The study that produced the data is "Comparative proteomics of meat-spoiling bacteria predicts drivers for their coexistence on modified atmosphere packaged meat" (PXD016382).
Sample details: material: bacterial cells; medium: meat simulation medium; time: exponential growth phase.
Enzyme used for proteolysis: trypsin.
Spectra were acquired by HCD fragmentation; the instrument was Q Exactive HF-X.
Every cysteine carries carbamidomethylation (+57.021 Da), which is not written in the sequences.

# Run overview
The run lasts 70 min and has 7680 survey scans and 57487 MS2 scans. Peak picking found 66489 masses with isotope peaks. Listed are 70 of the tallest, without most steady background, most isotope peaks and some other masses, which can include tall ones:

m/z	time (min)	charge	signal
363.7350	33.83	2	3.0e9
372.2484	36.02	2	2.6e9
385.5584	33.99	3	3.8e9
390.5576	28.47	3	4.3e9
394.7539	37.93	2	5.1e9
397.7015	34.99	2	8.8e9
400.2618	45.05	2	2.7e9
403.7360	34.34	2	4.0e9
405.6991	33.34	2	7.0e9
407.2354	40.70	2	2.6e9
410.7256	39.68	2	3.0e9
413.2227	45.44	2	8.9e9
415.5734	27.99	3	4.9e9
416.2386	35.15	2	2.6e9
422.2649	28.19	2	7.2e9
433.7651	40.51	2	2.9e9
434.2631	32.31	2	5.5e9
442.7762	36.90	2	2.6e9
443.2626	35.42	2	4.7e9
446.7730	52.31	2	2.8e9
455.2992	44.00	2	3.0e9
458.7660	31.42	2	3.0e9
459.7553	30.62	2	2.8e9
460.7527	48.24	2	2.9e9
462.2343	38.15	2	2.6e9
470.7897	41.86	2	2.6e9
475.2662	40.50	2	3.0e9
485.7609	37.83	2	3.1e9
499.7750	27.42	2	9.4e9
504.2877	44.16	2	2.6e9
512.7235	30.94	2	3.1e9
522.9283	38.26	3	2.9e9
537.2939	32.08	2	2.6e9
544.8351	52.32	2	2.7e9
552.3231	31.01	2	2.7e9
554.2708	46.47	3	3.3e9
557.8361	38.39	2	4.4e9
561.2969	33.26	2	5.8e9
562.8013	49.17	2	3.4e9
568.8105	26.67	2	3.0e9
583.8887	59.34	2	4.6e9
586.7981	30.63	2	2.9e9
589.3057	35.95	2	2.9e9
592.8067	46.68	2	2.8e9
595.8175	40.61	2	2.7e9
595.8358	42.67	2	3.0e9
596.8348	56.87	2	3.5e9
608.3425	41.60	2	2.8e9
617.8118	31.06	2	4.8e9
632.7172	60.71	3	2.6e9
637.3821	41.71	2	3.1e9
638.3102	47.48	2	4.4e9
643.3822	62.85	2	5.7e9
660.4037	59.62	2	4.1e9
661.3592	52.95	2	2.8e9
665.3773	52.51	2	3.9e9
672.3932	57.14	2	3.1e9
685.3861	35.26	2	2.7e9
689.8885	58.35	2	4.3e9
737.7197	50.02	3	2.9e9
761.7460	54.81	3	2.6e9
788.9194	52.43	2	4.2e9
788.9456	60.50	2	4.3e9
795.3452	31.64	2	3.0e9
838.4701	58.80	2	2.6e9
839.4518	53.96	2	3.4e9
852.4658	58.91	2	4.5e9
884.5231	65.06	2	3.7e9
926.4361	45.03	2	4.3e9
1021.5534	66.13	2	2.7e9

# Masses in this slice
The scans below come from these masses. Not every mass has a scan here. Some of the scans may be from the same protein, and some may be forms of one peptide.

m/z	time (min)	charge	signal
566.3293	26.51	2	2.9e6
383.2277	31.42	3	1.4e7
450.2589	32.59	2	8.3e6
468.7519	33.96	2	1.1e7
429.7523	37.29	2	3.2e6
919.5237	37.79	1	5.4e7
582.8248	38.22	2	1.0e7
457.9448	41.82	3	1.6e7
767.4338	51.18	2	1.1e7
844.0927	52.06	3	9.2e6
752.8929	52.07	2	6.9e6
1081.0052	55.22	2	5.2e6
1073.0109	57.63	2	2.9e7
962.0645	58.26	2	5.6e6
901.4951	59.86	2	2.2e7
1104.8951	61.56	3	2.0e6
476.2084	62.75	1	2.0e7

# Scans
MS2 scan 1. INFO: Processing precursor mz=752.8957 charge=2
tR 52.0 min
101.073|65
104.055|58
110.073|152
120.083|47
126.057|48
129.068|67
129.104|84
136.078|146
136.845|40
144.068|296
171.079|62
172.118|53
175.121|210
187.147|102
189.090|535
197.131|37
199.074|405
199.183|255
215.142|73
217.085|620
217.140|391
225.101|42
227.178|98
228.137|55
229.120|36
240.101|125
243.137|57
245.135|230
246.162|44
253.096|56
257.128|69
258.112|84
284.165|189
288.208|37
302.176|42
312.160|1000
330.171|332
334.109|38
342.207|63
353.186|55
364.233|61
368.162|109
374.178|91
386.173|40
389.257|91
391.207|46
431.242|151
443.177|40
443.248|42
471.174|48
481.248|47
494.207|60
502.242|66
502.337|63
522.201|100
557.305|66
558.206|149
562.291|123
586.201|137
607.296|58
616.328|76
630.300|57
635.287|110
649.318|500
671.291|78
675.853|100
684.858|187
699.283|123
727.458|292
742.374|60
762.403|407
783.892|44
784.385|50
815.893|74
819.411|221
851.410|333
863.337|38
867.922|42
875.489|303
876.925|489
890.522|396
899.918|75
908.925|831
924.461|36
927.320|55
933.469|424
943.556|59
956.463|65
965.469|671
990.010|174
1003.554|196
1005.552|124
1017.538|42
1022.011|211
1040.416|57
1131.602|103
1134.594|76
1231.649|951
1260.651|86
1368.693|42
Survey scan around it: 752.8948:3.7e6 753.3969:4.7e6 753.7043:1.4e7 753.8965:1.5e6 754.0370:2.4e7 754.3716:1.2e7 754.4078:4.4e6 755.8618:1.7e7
Peak identities:
y1	175.12
y2	246.16
y4	431.24
y6	649.32
y7	762.40
y8	875.49
y9	1003.55
y10	1131.60
y11	1260.65
b2	245.14
b3	374.18
b4	502.24
b5	630.30
y10-H2O(2+)	557.31
a2	217.14
imm Q	101.07
imm M	104.06
Top candidate: MLEQQLLSMGQAR
Probability correct: 0.99
Alternatives: none found
From: Chromosome partitioning protein ParB (parB, A0A1D2LMS2)

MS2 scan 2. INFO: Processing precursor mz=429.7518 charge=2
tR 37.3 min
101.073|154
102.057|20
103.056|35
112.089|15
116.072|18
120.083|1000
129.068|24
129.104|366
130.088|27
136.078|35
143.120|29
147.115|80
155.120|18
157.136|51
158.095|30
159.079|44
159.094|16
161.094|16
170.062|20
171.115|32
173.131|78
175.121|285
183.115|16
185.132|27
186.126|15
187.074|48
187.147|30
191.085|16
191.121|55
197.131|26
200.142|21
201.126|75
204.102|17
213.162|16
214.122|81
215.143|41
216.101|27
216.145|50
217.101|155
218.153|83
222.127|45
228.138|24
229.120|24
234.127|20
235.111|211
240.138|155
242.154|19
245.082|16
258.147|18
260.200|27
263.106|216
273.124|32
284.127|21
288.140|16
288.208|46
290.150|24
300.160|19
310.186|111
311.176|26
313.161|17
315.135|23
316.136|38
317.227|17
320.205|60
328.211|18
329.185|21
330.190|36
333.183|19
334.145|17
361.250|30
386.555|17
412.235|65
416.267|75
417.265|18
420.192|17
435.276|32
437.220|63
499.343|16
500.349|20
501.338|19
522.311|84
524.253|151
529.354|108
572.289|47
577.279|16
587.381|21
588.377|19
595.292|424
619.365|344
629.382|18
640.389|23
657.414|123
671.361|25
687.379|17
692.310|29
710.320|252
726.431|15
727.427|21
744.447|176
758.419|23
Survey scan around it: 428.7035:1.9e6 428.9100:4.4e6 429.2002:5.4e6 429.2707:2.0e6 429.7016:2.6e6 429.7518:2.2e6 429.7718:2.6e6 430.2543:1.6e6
Peak identities:
y1	175.12
y2	288.21
y3	435.28
y4	522.31
y5	619.37
y5(2+)	310.19
b2	240.14
y1-NH3	158.10
y3-H2O	417.27
b2-H2O	222.13
b4-NH3(2+)	204.10
imm Q	101.07
imm R-NH3	112.09
imm F	120.08
Top candidate: [Gln->pyro-Glu]-QKPSFIR
Probability correct: 0.95
Alternatives: none found
From: Chromosome partitioning protein ParB (parB, A0A1D2LMS2)

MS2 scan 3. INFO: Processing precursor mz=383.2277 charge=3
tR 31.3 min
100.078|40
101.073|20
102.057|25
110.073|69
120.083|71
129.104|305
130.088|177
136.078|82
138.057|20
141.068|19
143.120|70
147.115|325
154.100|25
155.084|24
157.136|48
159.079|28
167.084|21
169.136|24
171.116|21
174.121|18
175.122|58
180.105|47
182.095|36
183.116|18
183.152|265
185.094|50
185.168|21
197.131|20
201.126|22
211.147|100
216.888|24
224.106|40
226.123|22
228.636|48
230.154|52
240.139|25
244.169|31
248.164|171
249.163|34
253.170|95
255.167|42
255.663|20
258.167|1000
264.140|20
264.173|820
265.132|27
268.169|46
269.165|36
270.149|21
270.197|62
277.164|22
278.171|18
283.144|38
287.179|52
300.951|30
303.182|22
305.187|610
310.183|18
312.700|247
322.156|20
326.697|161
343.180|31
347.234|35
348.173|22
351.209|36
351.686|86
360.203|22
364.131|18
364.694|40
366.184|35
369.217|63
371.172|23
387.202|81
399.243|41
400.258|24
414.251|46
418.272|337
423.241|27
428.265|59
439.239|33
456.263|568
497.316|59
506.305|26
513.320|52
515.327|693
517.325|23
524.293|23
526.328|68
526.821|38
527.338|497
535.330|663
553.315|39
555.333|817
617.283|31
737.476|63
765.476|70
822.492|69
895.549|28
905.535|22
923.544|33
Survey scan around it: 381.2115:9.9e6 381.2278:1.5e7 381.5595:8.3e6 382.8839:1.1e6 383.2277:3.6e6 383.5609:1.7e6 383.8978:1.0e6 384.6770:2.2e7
Peak identities:
y1	147.12
b4	456.26
b4(2+)	228.64
b5	555.33
b5(2+)	278.17
y1-H2O	129.10
y1-NH3	130.09
b4-NH3	439.24
b5-H2O(2+)	269.17
a2	157.14
a4	428.27
a5	527.34
Top candidate: ALRDVIM[Oxidation]VSK
Probability correct: 0.35
Alternatives: none found
From: Tyrosine-type recombinase/integrase (RAK27_08735, A0AAW9K658, Carnobacterium maltaromaticum), if the peptide is right

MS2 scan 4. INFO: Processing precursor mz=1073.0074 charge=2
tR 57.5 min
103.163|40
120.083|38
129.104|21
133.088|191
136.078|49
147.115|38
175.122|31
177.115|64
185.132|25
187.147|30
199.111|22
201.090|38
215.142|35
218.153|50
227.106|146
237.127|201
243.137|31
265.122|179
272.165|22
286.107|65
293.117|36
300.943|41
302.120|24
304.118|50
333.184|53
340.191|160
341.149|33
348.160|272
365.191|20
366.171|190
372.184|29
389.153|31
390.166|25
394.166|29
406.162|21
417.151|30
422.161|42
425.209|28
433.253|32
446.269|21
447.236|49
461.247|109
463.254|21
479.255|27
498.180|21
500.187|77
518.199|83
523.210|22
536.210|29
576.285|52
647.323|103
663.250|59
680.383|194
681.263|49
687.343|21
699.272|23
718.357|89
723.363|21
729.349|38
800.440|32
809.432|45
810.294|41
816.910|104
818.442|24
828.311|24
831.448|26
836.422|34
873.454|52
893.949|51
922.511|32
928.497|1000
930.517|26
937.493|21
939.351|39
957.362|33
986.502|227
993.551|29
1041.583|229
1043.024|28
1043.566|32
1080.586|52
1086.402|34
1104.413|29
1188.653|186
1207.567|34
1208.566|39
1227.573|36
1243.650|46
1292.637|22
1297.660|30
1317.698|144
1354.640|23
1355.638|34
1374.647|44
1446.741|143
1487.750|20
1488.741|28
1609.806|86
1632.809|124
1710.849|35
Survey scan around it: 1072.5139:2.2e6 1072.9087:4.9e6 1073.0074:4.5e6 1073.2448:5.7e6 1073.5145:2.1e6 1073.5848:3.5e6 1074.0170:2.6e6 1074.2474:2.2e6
Peak identities:
y1	175.12
y4	447.24
y5	576.29
y6	647.32
y7	718.36
y8	831.45
y9	928.50
y10	1041.58
y11	1188.65
y12	1317.70
y13	1446.74
y14	1609.81
y15	1710.85
b3	304.12
b5	536.21
b6	699.27
b7	828.31
b8	957.36
b3-H2O	286.11
b4-H2O	417.15
b5-H2O	518.20
b6-H2O	681.26
b8-H2O	939.35
int. LA	185.13
int. AE	201.09
int. TY-CO	237.13
int. TY	265.12
int. YE	293.12
int. TYE	394.17
int. YEE	422.16
int. TYEE	523.21
imm F	120.08
imm Y	136.08
Top candidate: ESSMTYEEFLPLAAENSAR
Probability correct: 0.99
Alternatives: none found
From: 5'-methylthioadenosine/S-adenosylhomocysteine nucleosidase (mtnN, A0A1D2L038)

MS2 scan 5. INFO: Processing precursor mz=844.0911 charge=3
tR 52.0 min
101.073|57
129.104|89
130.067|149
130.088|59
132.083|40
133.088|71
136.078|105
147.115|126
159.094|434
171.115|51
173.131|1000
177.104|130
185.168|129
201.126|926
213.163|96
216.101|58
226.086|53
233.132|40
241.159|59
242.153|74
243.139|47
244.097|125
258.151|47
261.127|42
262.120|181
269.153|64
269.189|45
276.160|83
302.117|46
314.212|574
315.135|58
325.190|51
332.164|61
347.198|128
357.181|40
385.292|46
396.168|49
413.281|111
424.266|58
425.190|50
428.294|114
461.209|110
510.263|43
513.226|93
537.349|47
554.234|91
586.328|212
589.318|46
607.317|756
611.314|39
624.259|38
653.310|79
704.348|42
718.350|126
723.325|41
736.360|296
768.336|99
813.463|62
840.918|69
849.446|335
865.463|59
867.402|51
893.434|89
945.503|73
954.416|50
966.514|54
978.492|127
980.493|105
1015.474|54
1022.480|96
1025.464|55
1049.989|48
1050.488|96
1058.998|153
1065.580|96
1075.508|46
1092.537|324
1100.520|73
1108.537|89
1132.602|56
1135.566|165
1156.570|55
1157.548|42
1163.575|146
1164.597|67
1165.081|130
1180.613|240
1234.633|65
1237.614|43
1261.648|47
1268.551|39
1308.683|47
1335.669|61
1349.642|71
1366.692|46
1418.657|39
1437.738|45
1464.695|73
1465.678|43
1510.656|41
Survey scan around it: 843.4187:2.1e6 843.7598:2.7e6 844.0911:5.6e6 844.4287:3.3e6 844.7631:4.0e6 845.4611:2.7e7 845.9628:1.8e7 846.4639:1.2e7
Peak identities:
y1	147.12
y2	276.16
y3	347.20
y4	510.26
y5	607.32
y6	736.36
y7	849.45
y8	978.49
y9	1092.54
y10	1163.58
y12	1464.70
y19(2+)	1015.47
y20(2+)	1059.00
y21(2+)	1108.54
y22(2+)	1165.08
b2	201.13
b3	314.21
b4	413.28
b11	966.51
b12	1065.58
b13	1180.61
b14	1366.69
b15	1437.74
b17(2+)	840.92
y1-H2O	129.10
y1-NH3	130.09
y2-H2O	258.15
y6-H2O	718.35
y9-NH3	1075.51
y20-H2O(2+)	1049.99
y20-NH3(2+)	1050.49
y22-NH3(2+)	1156.57
a2	173.13
int. AV	171.12
int. VL-CO	185.17
int. VL	213.16
int. NE-CO	216.10
int. NE-H2O	226.09
int. PY-CO	233.13
int. EI	243.14
int. NE	244.10
int. PY	261.13
int. DW	302.12
int. ANE	315.14
int. PYA	332.16
int. NEI	357.18
int. EPYA	461.21
imm Y	136.08
imm W	159.09
Top candidate: TVLVSGGGHSAVDWANEIEPYAEK picked at isotope +1
Probability correct: 0.99
Alternatives: none found
From: Ferredoxin--NADP reductase (BTBSAS_10012, A0A1D2KSF8)

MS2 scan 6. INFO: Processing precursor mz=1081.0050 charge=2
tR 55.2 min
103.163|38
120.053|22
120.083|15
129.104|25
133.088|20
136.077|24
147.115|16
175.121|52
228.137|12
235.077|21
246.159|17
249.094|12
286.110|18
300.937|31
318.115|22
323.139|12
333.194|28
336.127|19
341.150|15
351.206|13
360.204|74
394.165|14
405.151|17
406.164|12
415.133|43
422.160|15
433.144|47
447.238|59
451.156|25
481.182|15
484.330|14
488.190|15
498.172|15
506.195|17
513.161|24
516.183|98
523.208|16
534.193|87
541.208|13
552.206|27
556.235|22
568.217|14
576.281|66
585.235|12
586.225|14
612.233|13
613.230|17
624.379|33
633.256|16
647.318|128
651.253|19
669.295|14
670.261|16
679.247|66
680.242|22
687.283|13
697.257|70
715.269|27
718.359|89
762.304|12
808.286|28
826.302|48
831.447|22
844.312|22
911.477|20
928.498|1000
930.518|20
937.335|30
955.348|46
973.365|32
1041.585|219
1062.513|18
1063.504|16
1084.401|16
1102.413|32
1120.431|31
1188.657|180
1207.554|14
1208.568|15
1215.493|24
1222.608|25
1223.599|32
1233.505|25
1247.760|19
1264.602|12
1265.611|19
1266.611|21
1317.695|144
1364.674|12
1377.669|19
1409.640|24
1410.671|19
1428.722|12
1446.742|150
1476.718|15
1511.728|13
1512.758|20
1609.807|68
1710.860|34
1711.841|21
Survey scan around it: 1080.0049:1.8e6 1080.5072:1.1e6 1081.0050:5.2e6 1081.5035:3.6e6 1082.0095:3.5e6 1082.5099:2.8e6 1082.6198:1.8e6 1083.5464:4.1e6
Against scan 4, the neutral mass is about 16.00 Da heavier. The peaks in common include that scan's y8, y9, y10, y11, y12, y13, y14 and y15. Shifted by that mass: scan 4's b5 to 552.21, b6 to 715.27, b7 to 844.31, b8 to 973.37.
Peak identities:
y1	175.12
y2	246.16
y3	333.19
y4	447.24
y5	576.28
y6	647.32
y7	718.36
y8	831.45
y9	928.50
y10	1041.59
y11	1188.66
y12	1317.70
y13	1446.74
y14	1609.81
y15	1710.86
b4	451.16
b5	552.21
b6	715.27
b7	844.31
b8	973.37
b9	1120.43
b10	1233.51
y9-NH3	911.48
y13-H2O	1428.72
b3-H2O	286.11
b4-H2O	433.14
b5-H2O	534.19
b6-H2O	697.26
b7-H2O	826.30
b8-H2O	955.35
b9-H2O	1102.41
b10-H2O	1215.49
int. SM[Oxidation]	235.08
int. M[Oxidation]T	249.09
int. SM[Oxidation]T-H2O	318.12
int. SM[Oxidation]T	336.13
int. TYE	394.17
int. EEF	406.16
int. YEE	422.16
int. TYEE	523.21
imm F	120.08
imm Y	136.08
Top candidate: ESSM[Oxidation]TYEEFLPLAAENSAR
Probability correct: 0.99
Alternatives: none found
From: 5'-methylthioadenosine/S-adenosylhomocysteine nucleosidase (mtnN, A0A1D2L038)

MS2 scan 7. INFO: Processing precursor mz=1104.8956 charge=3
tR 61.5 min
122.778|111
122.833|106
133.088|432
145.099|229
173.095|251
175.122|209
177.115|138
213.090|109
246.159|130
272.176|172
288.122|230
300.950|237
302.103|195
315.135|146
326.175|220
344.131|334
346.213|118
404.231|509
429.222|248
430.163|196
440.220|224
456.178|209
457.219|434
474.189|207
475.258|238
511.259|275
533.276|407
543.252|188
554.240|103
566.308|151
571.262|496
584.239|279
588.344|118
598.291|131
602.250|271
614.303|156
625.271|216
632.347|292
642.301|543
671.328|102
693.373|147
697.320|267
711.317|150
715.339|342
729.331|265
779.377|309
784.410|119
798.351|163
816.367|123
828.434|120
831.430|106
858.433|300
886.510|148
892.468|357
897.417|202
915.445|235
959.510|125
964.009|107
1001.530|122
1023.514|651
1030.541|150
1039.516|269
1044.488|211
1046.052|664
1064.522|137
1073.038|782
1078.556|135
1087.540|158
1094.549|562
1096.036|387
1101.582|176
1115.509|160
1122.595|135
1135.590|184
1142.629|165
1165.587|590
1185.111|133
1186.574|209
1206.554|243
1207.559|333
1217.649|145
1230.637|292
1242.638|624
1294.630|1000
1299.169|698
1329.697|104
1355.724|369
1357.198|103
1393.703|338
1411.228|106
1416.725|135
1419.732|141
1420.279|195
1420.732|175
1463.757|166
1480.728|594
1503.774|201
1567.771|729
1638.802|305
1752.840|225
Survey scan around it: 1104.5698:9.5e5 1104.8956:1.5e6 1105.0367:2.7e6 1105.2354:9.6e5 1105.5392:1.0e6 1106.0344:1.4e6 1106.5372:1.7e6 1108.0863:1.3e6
Peak identities:
y3	346.21
y4	475.26
y5	588.34
y8	886.51
y9	1001.53
y13	1463.76
y17(2+)	964.01
y20(2+)	1135.59
y21(2+)	1185.11
y22(2+)	1242.64
y23(2+)	1299.17
y24(2+)	1355.72
y25(2+)	1419.73
b2	173.10
b3	288.12
b5	474.19
b6	602.25
b7	715.34
b8	828.43
y25-NH3(2+)	1411.23
y27-H2O(2+)	1503.77
b5-H2O	456.18
b6-H2O	584.24
b7-H2O	697.32
b14-H2O	1480.73
a2	145.10
int. DGE	302.10
int. GEQ	315.14
int. DGEQ	430.16
Top candidate: TADGEQIIDVDEVIVNHGYEIDNALIEQAK picked at isotope +1
Probability correct: 0.99
Alternatives: none found
From: Ferredoxin--NADP reductase (BTBSAS_10012, A0A1D2KSF8)

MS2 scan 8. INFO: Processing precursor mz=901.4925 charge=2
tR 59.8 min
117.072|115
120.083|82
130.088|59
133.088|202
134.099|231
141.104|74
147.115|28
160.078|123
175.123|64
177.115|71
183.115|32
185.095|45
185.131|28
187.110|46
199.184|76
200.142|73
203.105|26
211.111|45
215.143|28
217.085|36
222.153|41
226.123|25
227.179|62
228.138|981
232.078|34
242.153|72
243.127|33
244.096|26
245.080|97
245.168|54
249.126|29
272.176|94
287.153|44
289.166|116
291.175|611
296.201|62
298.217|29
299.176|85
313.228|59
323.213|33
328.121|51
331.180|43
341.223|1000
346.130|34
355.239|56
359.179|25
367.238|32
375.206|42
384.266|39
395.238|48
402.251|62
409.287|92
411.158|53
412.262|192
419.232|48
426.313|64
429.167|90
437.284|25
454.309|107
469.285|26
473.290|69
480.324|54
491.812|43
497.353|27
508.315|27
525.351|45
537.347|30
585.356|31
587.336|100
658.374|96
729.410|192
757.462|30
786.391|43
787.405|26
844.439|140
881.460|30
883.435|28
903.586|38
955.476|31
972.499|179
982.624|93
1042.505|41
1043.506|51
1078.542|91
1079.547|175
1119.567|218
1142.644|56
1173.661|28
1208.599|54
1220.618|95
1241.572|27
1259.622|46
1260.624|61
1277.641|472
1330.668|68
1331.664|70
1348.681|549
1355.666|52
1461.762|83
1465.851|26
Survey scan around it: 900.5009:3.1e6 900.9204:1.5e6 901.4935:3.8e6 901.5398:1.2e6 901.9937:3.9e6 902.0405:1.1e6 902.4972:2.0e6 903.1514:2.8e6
Peak identities:
y1	175.12
y2	289.17
y3	402.25
y4	473.29
y5	587.34
y6	658.37
y7	729.41
y8	844.44
y9	972.50
y10	1119.57
y11	1220.62
y12	1277.64
y13	1348.68
y14	1461.76
b2	228.14
b3	341.22
b4	454.31
b5	525.35
y9-NH3	955.48
y12-H2O	1259.62
y12-NH3	1260.62
y13-H2O	1330.67
y13-NH3	1331.66
b2-NH3	211.11
b3-H2O	323.21
b4-NH3	437.28
b5-NH3	508.32
a2	200.14
a3	313.23
a4	426.31
a5	497.35
int. IA	185.13
int. LI-CO	199.18
int. LI	227.18
int. IAG	242.15
int. QD	244.10
int. TF	249.13
int. LIA	298.22
int. NAI	299.18
int. LIAG	355.24
int. NLIA	412.26
imm F	120.08
Top candidate: LNLIAGTFQDAANAINR
Probability correct: 0.99
Alternatives: none found
From: Ferredoxin--NADP reductase (BTBSAS_10012, A0A1D2KSF8)

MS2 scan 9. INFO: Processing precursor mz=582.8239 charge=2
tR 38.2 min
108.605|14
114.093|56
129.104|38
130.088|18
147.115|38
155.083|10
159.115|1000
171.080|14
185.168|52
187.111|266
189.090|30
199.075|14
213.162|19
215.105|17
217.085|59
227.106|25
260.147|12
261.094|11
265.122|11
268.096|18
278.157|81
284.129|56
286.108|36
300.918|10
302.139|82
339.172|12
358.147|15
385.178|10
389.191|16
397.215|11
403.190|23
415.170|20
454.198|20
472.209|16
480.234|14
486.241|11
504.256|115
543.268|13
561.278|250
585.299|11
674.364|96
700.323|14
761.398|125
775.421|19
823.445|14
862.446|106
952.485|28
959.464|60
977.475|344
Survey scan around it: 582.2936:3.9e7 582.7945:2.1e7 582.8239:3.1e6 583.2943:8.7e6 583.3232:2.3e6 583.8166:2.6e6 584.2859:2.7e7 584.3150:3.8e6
Peak identities:
y1	147.12
y8	823.45
y9	952.49
b2	213.16
y1-NH3	130.09
y2-NH3	187.11
a2	185.17
Top candidate: VIEYQASLGGK
Probability correct: 0.90
Alternatives: none found
From: Ferredoxin--NADP reductase (BTBSAS_10012, A0A1D2KSF8)

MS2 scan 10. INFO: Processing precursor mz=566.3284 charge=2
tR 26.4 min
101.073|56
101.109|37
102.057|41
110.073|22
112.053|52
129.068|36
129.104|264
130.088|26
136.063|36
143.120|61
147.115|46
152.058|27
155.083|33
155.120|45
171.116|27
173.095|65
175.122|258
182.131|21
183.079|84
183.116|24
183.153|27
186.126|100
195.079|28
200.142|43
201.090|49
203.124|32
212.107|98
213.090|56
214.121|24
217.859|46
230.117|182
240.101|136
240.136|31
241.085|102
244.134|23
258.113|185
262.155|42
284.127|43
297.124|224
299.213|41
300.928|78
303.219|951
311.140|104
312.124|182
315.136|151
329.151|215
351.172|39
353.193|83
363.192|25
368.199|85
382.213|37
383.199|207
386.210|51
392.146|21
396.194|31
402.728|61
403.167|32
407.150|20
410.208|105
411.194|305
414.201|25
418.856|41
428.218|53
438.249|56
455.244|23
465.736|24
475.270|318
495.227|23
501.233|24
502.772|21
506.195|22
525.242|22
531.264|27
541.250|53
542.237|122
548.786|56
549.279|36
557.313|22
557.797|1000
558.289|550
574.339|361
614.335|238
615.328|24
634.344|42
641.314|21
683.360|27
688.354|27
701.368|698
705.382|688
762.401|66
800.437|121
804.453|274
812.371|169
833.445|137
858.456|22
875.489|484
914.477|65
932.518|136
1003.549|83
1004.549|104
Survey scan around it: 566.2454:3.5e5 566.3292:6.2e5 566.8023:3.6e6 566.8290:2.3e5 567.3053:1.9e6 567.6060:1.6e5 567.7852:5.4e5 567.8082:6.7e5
Peak identities: -
Top candidate: no reliable match

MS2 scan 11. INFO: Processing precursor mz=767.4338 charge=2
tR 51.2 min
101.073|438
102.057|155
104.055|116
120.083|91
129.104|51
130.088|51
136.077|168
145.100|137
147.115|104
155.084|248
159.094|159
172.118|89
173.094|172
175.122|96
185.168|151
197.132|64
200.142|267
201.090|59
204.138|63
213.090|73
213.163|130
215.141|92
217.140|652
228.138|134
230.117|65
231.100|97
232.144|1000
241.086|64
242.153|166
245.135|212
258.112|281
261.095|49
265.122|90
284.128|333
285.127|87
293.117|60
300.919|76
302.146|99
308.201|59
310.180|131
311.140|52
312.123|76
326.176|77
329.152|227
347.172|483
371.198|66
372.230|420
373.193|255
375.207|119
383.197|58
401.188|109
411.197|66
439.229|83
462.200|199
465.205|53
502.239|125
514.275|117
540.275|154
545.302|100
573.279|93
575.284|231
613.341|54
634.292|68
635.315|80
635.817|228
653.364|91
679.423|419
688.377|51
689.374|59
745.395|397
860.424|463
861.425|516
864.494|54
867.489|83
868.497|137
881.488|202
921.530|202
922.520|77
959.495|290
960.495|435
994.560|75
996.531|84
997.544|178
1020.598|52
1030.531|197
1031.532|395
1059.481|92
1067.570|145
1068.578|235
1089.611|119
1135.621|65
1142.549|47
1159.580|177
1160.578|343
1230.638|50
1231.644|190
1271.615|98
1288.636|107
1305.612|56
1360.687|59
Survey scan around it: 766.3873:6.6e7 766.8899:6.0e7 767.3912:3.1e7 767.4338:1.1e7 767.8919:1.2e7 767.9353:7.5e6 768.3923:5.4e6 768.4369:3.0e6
Peak identities:
y1	147.12
y2	204.14
y4	372.23
y7	679.42
y10	921.53
y11	1020.60
y12	1135.62
b2	213.16
b4	514.28
b5	613.34
y1-H2O	129.10
y1-NH3	130.09
a2	185.17
imm Q	101.07
imm W	159.09
Top candidate: IVWDVGGQPPIPAGK
Probability correct: 0.90
Alternatives: none found
From: Ferredoxin--NADP reductase (BTBSAS_10012, A0A1D2KSF8)
Another precursor seems to contribute: ATEYAETLLTEYK [z=2] - b2 173.09, y2 310.18, y3 439.23, b4 465.21, y4 540.28, y5 653.36, y10 1230.64

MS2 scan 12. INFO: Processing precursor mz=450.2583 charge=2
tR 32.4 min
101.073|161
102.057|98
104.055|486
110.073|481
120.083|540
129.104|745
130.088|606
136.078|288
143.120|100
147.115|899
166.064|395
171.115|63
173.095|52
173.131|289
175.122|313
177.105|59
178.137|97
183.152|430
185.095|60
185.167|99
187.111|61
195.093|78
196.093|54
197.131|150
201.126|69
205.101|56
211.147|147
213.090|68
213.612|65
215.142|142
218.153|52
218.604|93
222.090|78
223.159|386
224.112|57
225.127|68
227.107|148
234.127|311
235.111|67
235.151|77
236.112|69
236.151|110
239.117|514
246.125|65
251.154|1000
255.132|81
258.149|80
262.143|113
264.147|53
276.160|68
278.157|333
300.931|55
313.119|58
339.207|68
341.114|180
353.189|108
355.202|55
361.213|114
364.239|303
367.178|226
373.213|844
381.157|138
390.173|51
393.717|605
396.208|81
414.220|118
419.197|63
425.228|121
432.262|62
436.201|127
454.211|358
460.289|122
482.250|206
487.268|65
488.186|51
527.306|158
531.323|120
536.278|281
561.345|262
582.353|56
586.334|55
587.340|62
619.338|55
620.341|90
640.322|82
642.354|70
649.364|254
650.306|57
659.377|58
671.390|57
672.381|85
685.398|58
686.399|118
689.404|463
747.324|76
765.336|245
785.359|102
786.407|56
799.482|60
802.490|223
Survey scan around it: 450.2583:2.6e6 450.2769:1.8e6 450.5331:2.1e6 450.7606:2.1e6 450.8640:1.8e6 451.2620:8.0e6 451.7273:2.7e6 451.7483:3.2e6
Peak identities:
y1	147.12
y2	276.16
y3	373.21
y4	536.28
y5	649.36
y6(2+)	393.72
b2	251.15
b3	364.24
b4	527.31
y1-H2O	129.10
y1-NH3	130.09
y2-H2O	258.15
y3-H2O	355.20
a2	223.16
int. YPE	390.17
int. HIY	414.22
imm E	102.06
imm H	110.07
imm Y	136.08
Top candidate: LHIYPEK
Probability correct: 0.99
Alternatives: none found
From: Ferredoxin--NADP reductase (BTBSAS_10012, A0A1D2KSF8)

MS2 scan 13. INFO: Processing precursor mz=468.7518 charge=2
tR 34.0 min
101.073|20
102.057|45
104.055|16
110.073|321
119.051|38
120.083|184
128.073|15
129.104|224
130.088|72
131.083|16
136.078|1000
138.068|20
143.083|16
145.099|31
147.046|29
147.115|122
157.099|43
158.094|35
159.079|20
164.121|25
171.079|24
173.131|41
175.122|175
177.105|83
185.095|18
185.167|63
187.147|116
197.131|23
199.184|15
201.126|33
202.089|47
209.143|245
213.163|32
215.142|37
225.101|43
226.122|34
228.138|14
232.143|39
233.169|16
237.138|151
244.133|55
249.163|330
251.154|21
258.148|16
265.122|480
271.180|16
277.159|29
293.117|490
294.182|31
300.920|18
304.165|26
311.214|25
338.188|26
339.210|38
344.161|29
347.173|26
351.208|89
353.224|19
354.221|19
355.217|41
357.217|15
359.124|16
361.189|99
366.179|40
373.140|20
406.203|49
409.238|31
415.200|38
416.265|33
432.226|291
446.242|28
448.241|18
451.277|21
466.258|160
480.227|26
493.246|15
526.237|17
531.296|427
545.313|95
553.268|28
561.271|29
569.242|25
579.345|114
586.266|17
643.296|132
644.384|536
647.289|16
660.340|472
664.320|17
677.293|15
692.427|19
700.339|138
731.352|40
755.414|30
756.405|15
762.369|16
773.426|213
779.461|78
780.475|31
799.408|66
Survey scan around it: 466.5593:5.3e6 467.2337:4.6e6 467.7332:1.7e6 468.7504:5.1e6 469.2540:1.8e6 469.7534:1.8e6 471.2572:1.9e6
Peak identities:
y1	175.12
y2	304.17
y3	361.19
y4	432.23
y5	531.30
y6	644.38
y7	773.43
b2	293.12
b3	406.20
y1-NH3	158.09
y3-NH3	344.16
y4-NH3	415.20
y7-H2O	755.41
y7-NH3	756.41
a2	265.12
int. IV-CO	185.17
int. IV	213.16
int. VAG	228.14
imm E	102.06
imm Y	136.08
Top candidate: YEIVAGER
Probability correct: 0.99
Alternatives: none found
From: Chromosome partitioning protein ParB (parB, A0A1D2LMS2)
Another precursor seems to contribute: GVSLIGPHR [z=2] - b2 157.10, b3 244.13, b4 357.22, y3 409.24, y4 466.26, y5 579.35, y6 692.43, y7 779.46

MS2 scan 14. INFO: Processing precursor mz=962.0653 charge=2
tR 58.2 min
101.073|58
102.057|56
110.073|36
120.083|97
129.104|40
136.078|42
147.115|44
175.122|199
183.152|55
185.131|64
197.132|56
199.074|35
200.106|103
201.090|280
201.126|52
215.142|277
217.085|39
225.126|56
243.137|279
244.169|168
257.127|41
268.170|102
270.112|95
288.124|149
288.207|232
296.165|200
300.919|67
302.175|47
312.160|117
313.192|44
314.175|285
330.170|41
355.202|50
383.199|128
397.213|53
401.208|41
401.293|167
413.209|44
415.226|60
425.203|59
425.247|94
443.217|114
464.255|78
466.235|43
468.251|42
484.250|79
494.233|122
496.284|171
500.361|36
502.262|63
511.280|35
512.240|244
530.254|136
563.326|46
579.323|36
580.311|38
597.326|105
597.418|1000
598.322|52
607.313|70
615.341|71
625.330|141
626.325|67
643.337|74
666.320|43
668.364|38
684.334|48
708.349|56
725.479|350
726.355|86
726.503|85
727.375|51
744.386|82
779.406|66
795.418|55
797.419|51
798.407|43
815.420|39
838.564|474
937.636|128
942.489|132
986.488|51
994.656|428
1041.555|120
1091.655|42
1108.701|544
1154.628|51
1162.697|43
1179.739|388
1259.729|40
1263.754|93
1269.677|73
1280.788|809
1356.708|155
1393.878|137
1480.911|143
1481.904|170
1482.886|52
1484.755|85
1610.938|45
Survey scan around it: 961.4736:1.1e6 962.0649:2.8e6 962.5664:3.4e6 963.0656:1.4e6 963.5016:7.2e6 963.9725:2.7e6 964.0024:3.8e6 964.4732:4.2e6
Peak identities:
y1	175.12
y2	288.21
y3	401.29
y4	500.36
y5	597.42
y6	725.48
y7	838.56
y8	937.64
y9	994.66
y10	1108.70
y11	1179.74
y12	1280.79
y13	1393.88
y14	1480.91
b2	243.14
b3	314.18
b4	443.22
b5	530.25
b6	643.34
b7	744.39
b8	815.42
b10	986.49
y12-NH3	1263.75
b2-H2O	225.13
b3-H2O	296.17
b5-H2O	512.24
b6-H2O	625.33
b8-H2O	797.42
a1	102.06
a2	215.14
a4	415.23
a5	502.26
a6	615.34
int. LA	185.13
int. PV	197.13
int. ES-H2O	199.07
int. AE	201.09
int. SI	201.13
int. ES	217.09
int. AES-H2O	270.11
int. AES	288.12
int. SIT	302.18
int. ESI-H2O	312.16
int. ESI	330.17
int. LAES	401.21
imm Q	101.07
y14 M+1	1481.90
Top candidate: ELAESITANGVLQPVILR
Probability correct: 0.99
Alternatives: none found
From: Chromosome partitioning protein ParB (parB, A0A1D2LMS2)

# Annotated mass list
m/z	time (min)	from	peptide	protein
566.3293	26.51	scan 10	not assigned	-
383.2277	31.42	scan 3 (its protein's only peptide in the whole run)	ALRDVIM[Oxidation]VSK (only a guess)	Tyrosine-type recombinase/integrase (A0AAW9K658), if the peptide is right (rests on one peptide)
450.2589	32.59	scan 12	LHIYPEK	Ferredoxin--NADP reductase (A0A1D2KSF8)
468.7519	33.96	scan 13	YEIVAGER	parB
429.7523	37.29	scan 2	[Gln->pyro-Glu]-QKPSFIR	parB
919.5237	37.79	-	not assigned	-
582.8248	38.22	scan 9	VIEYQASLGGK	Ferredoxin--NADP reductase (A0A1D2KSF8)
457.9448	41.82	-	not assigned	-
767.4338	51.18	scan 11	IVWDVGGQPPIPAGK	Ferredoxin--NADP reductase (A0A1D2KSF8)
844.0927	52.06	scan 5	TVLVSGGGHSAVDWANEIEPYAEK picked at isotope +1	Ferredoxin--NADP reductase (A0A1D2KSF8)
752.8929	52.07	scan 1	MLEQQLLSMGQAR	parB
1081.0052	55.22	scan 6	ESSM[Oxidation]TYEEFLPLAAENSAR	mtnN
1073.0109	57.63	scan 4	ESSMTYEEFLPLAAENSAR	mtnN
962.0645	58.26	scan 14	ELAESITANGVLQPVILR	parB
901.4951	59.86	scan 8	LNLIAGTFQDAANAINR	Ferredoxin--NADP reductase (A0A1D2KSF8)
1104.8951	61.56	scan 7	TADGEQIIDVDEVIVNHGYEIDNALIEQAK picked at isotope +1	Ferredoxin--NADP reductase (A0A1D2KSF8)
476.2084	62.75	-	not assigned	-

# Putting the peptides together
- Scans 1, 2, 13 and 14: 4 peptides of Chromosome partitioning protein ParB (parB, A0A1D2LMS2). These scans cover residues 50-67, 73-80, 169-181 and 233-239 of its 285 residues.
- Scans 5, 7, 8, 9, 11 and 12: 6 peptides of Ferredoxin--NADP reductase (BTBSAS_10012, A0A1D2KSF8). These scans cover residues 34-66, 154-177, 229-258 and 293-309 of its 344 residues.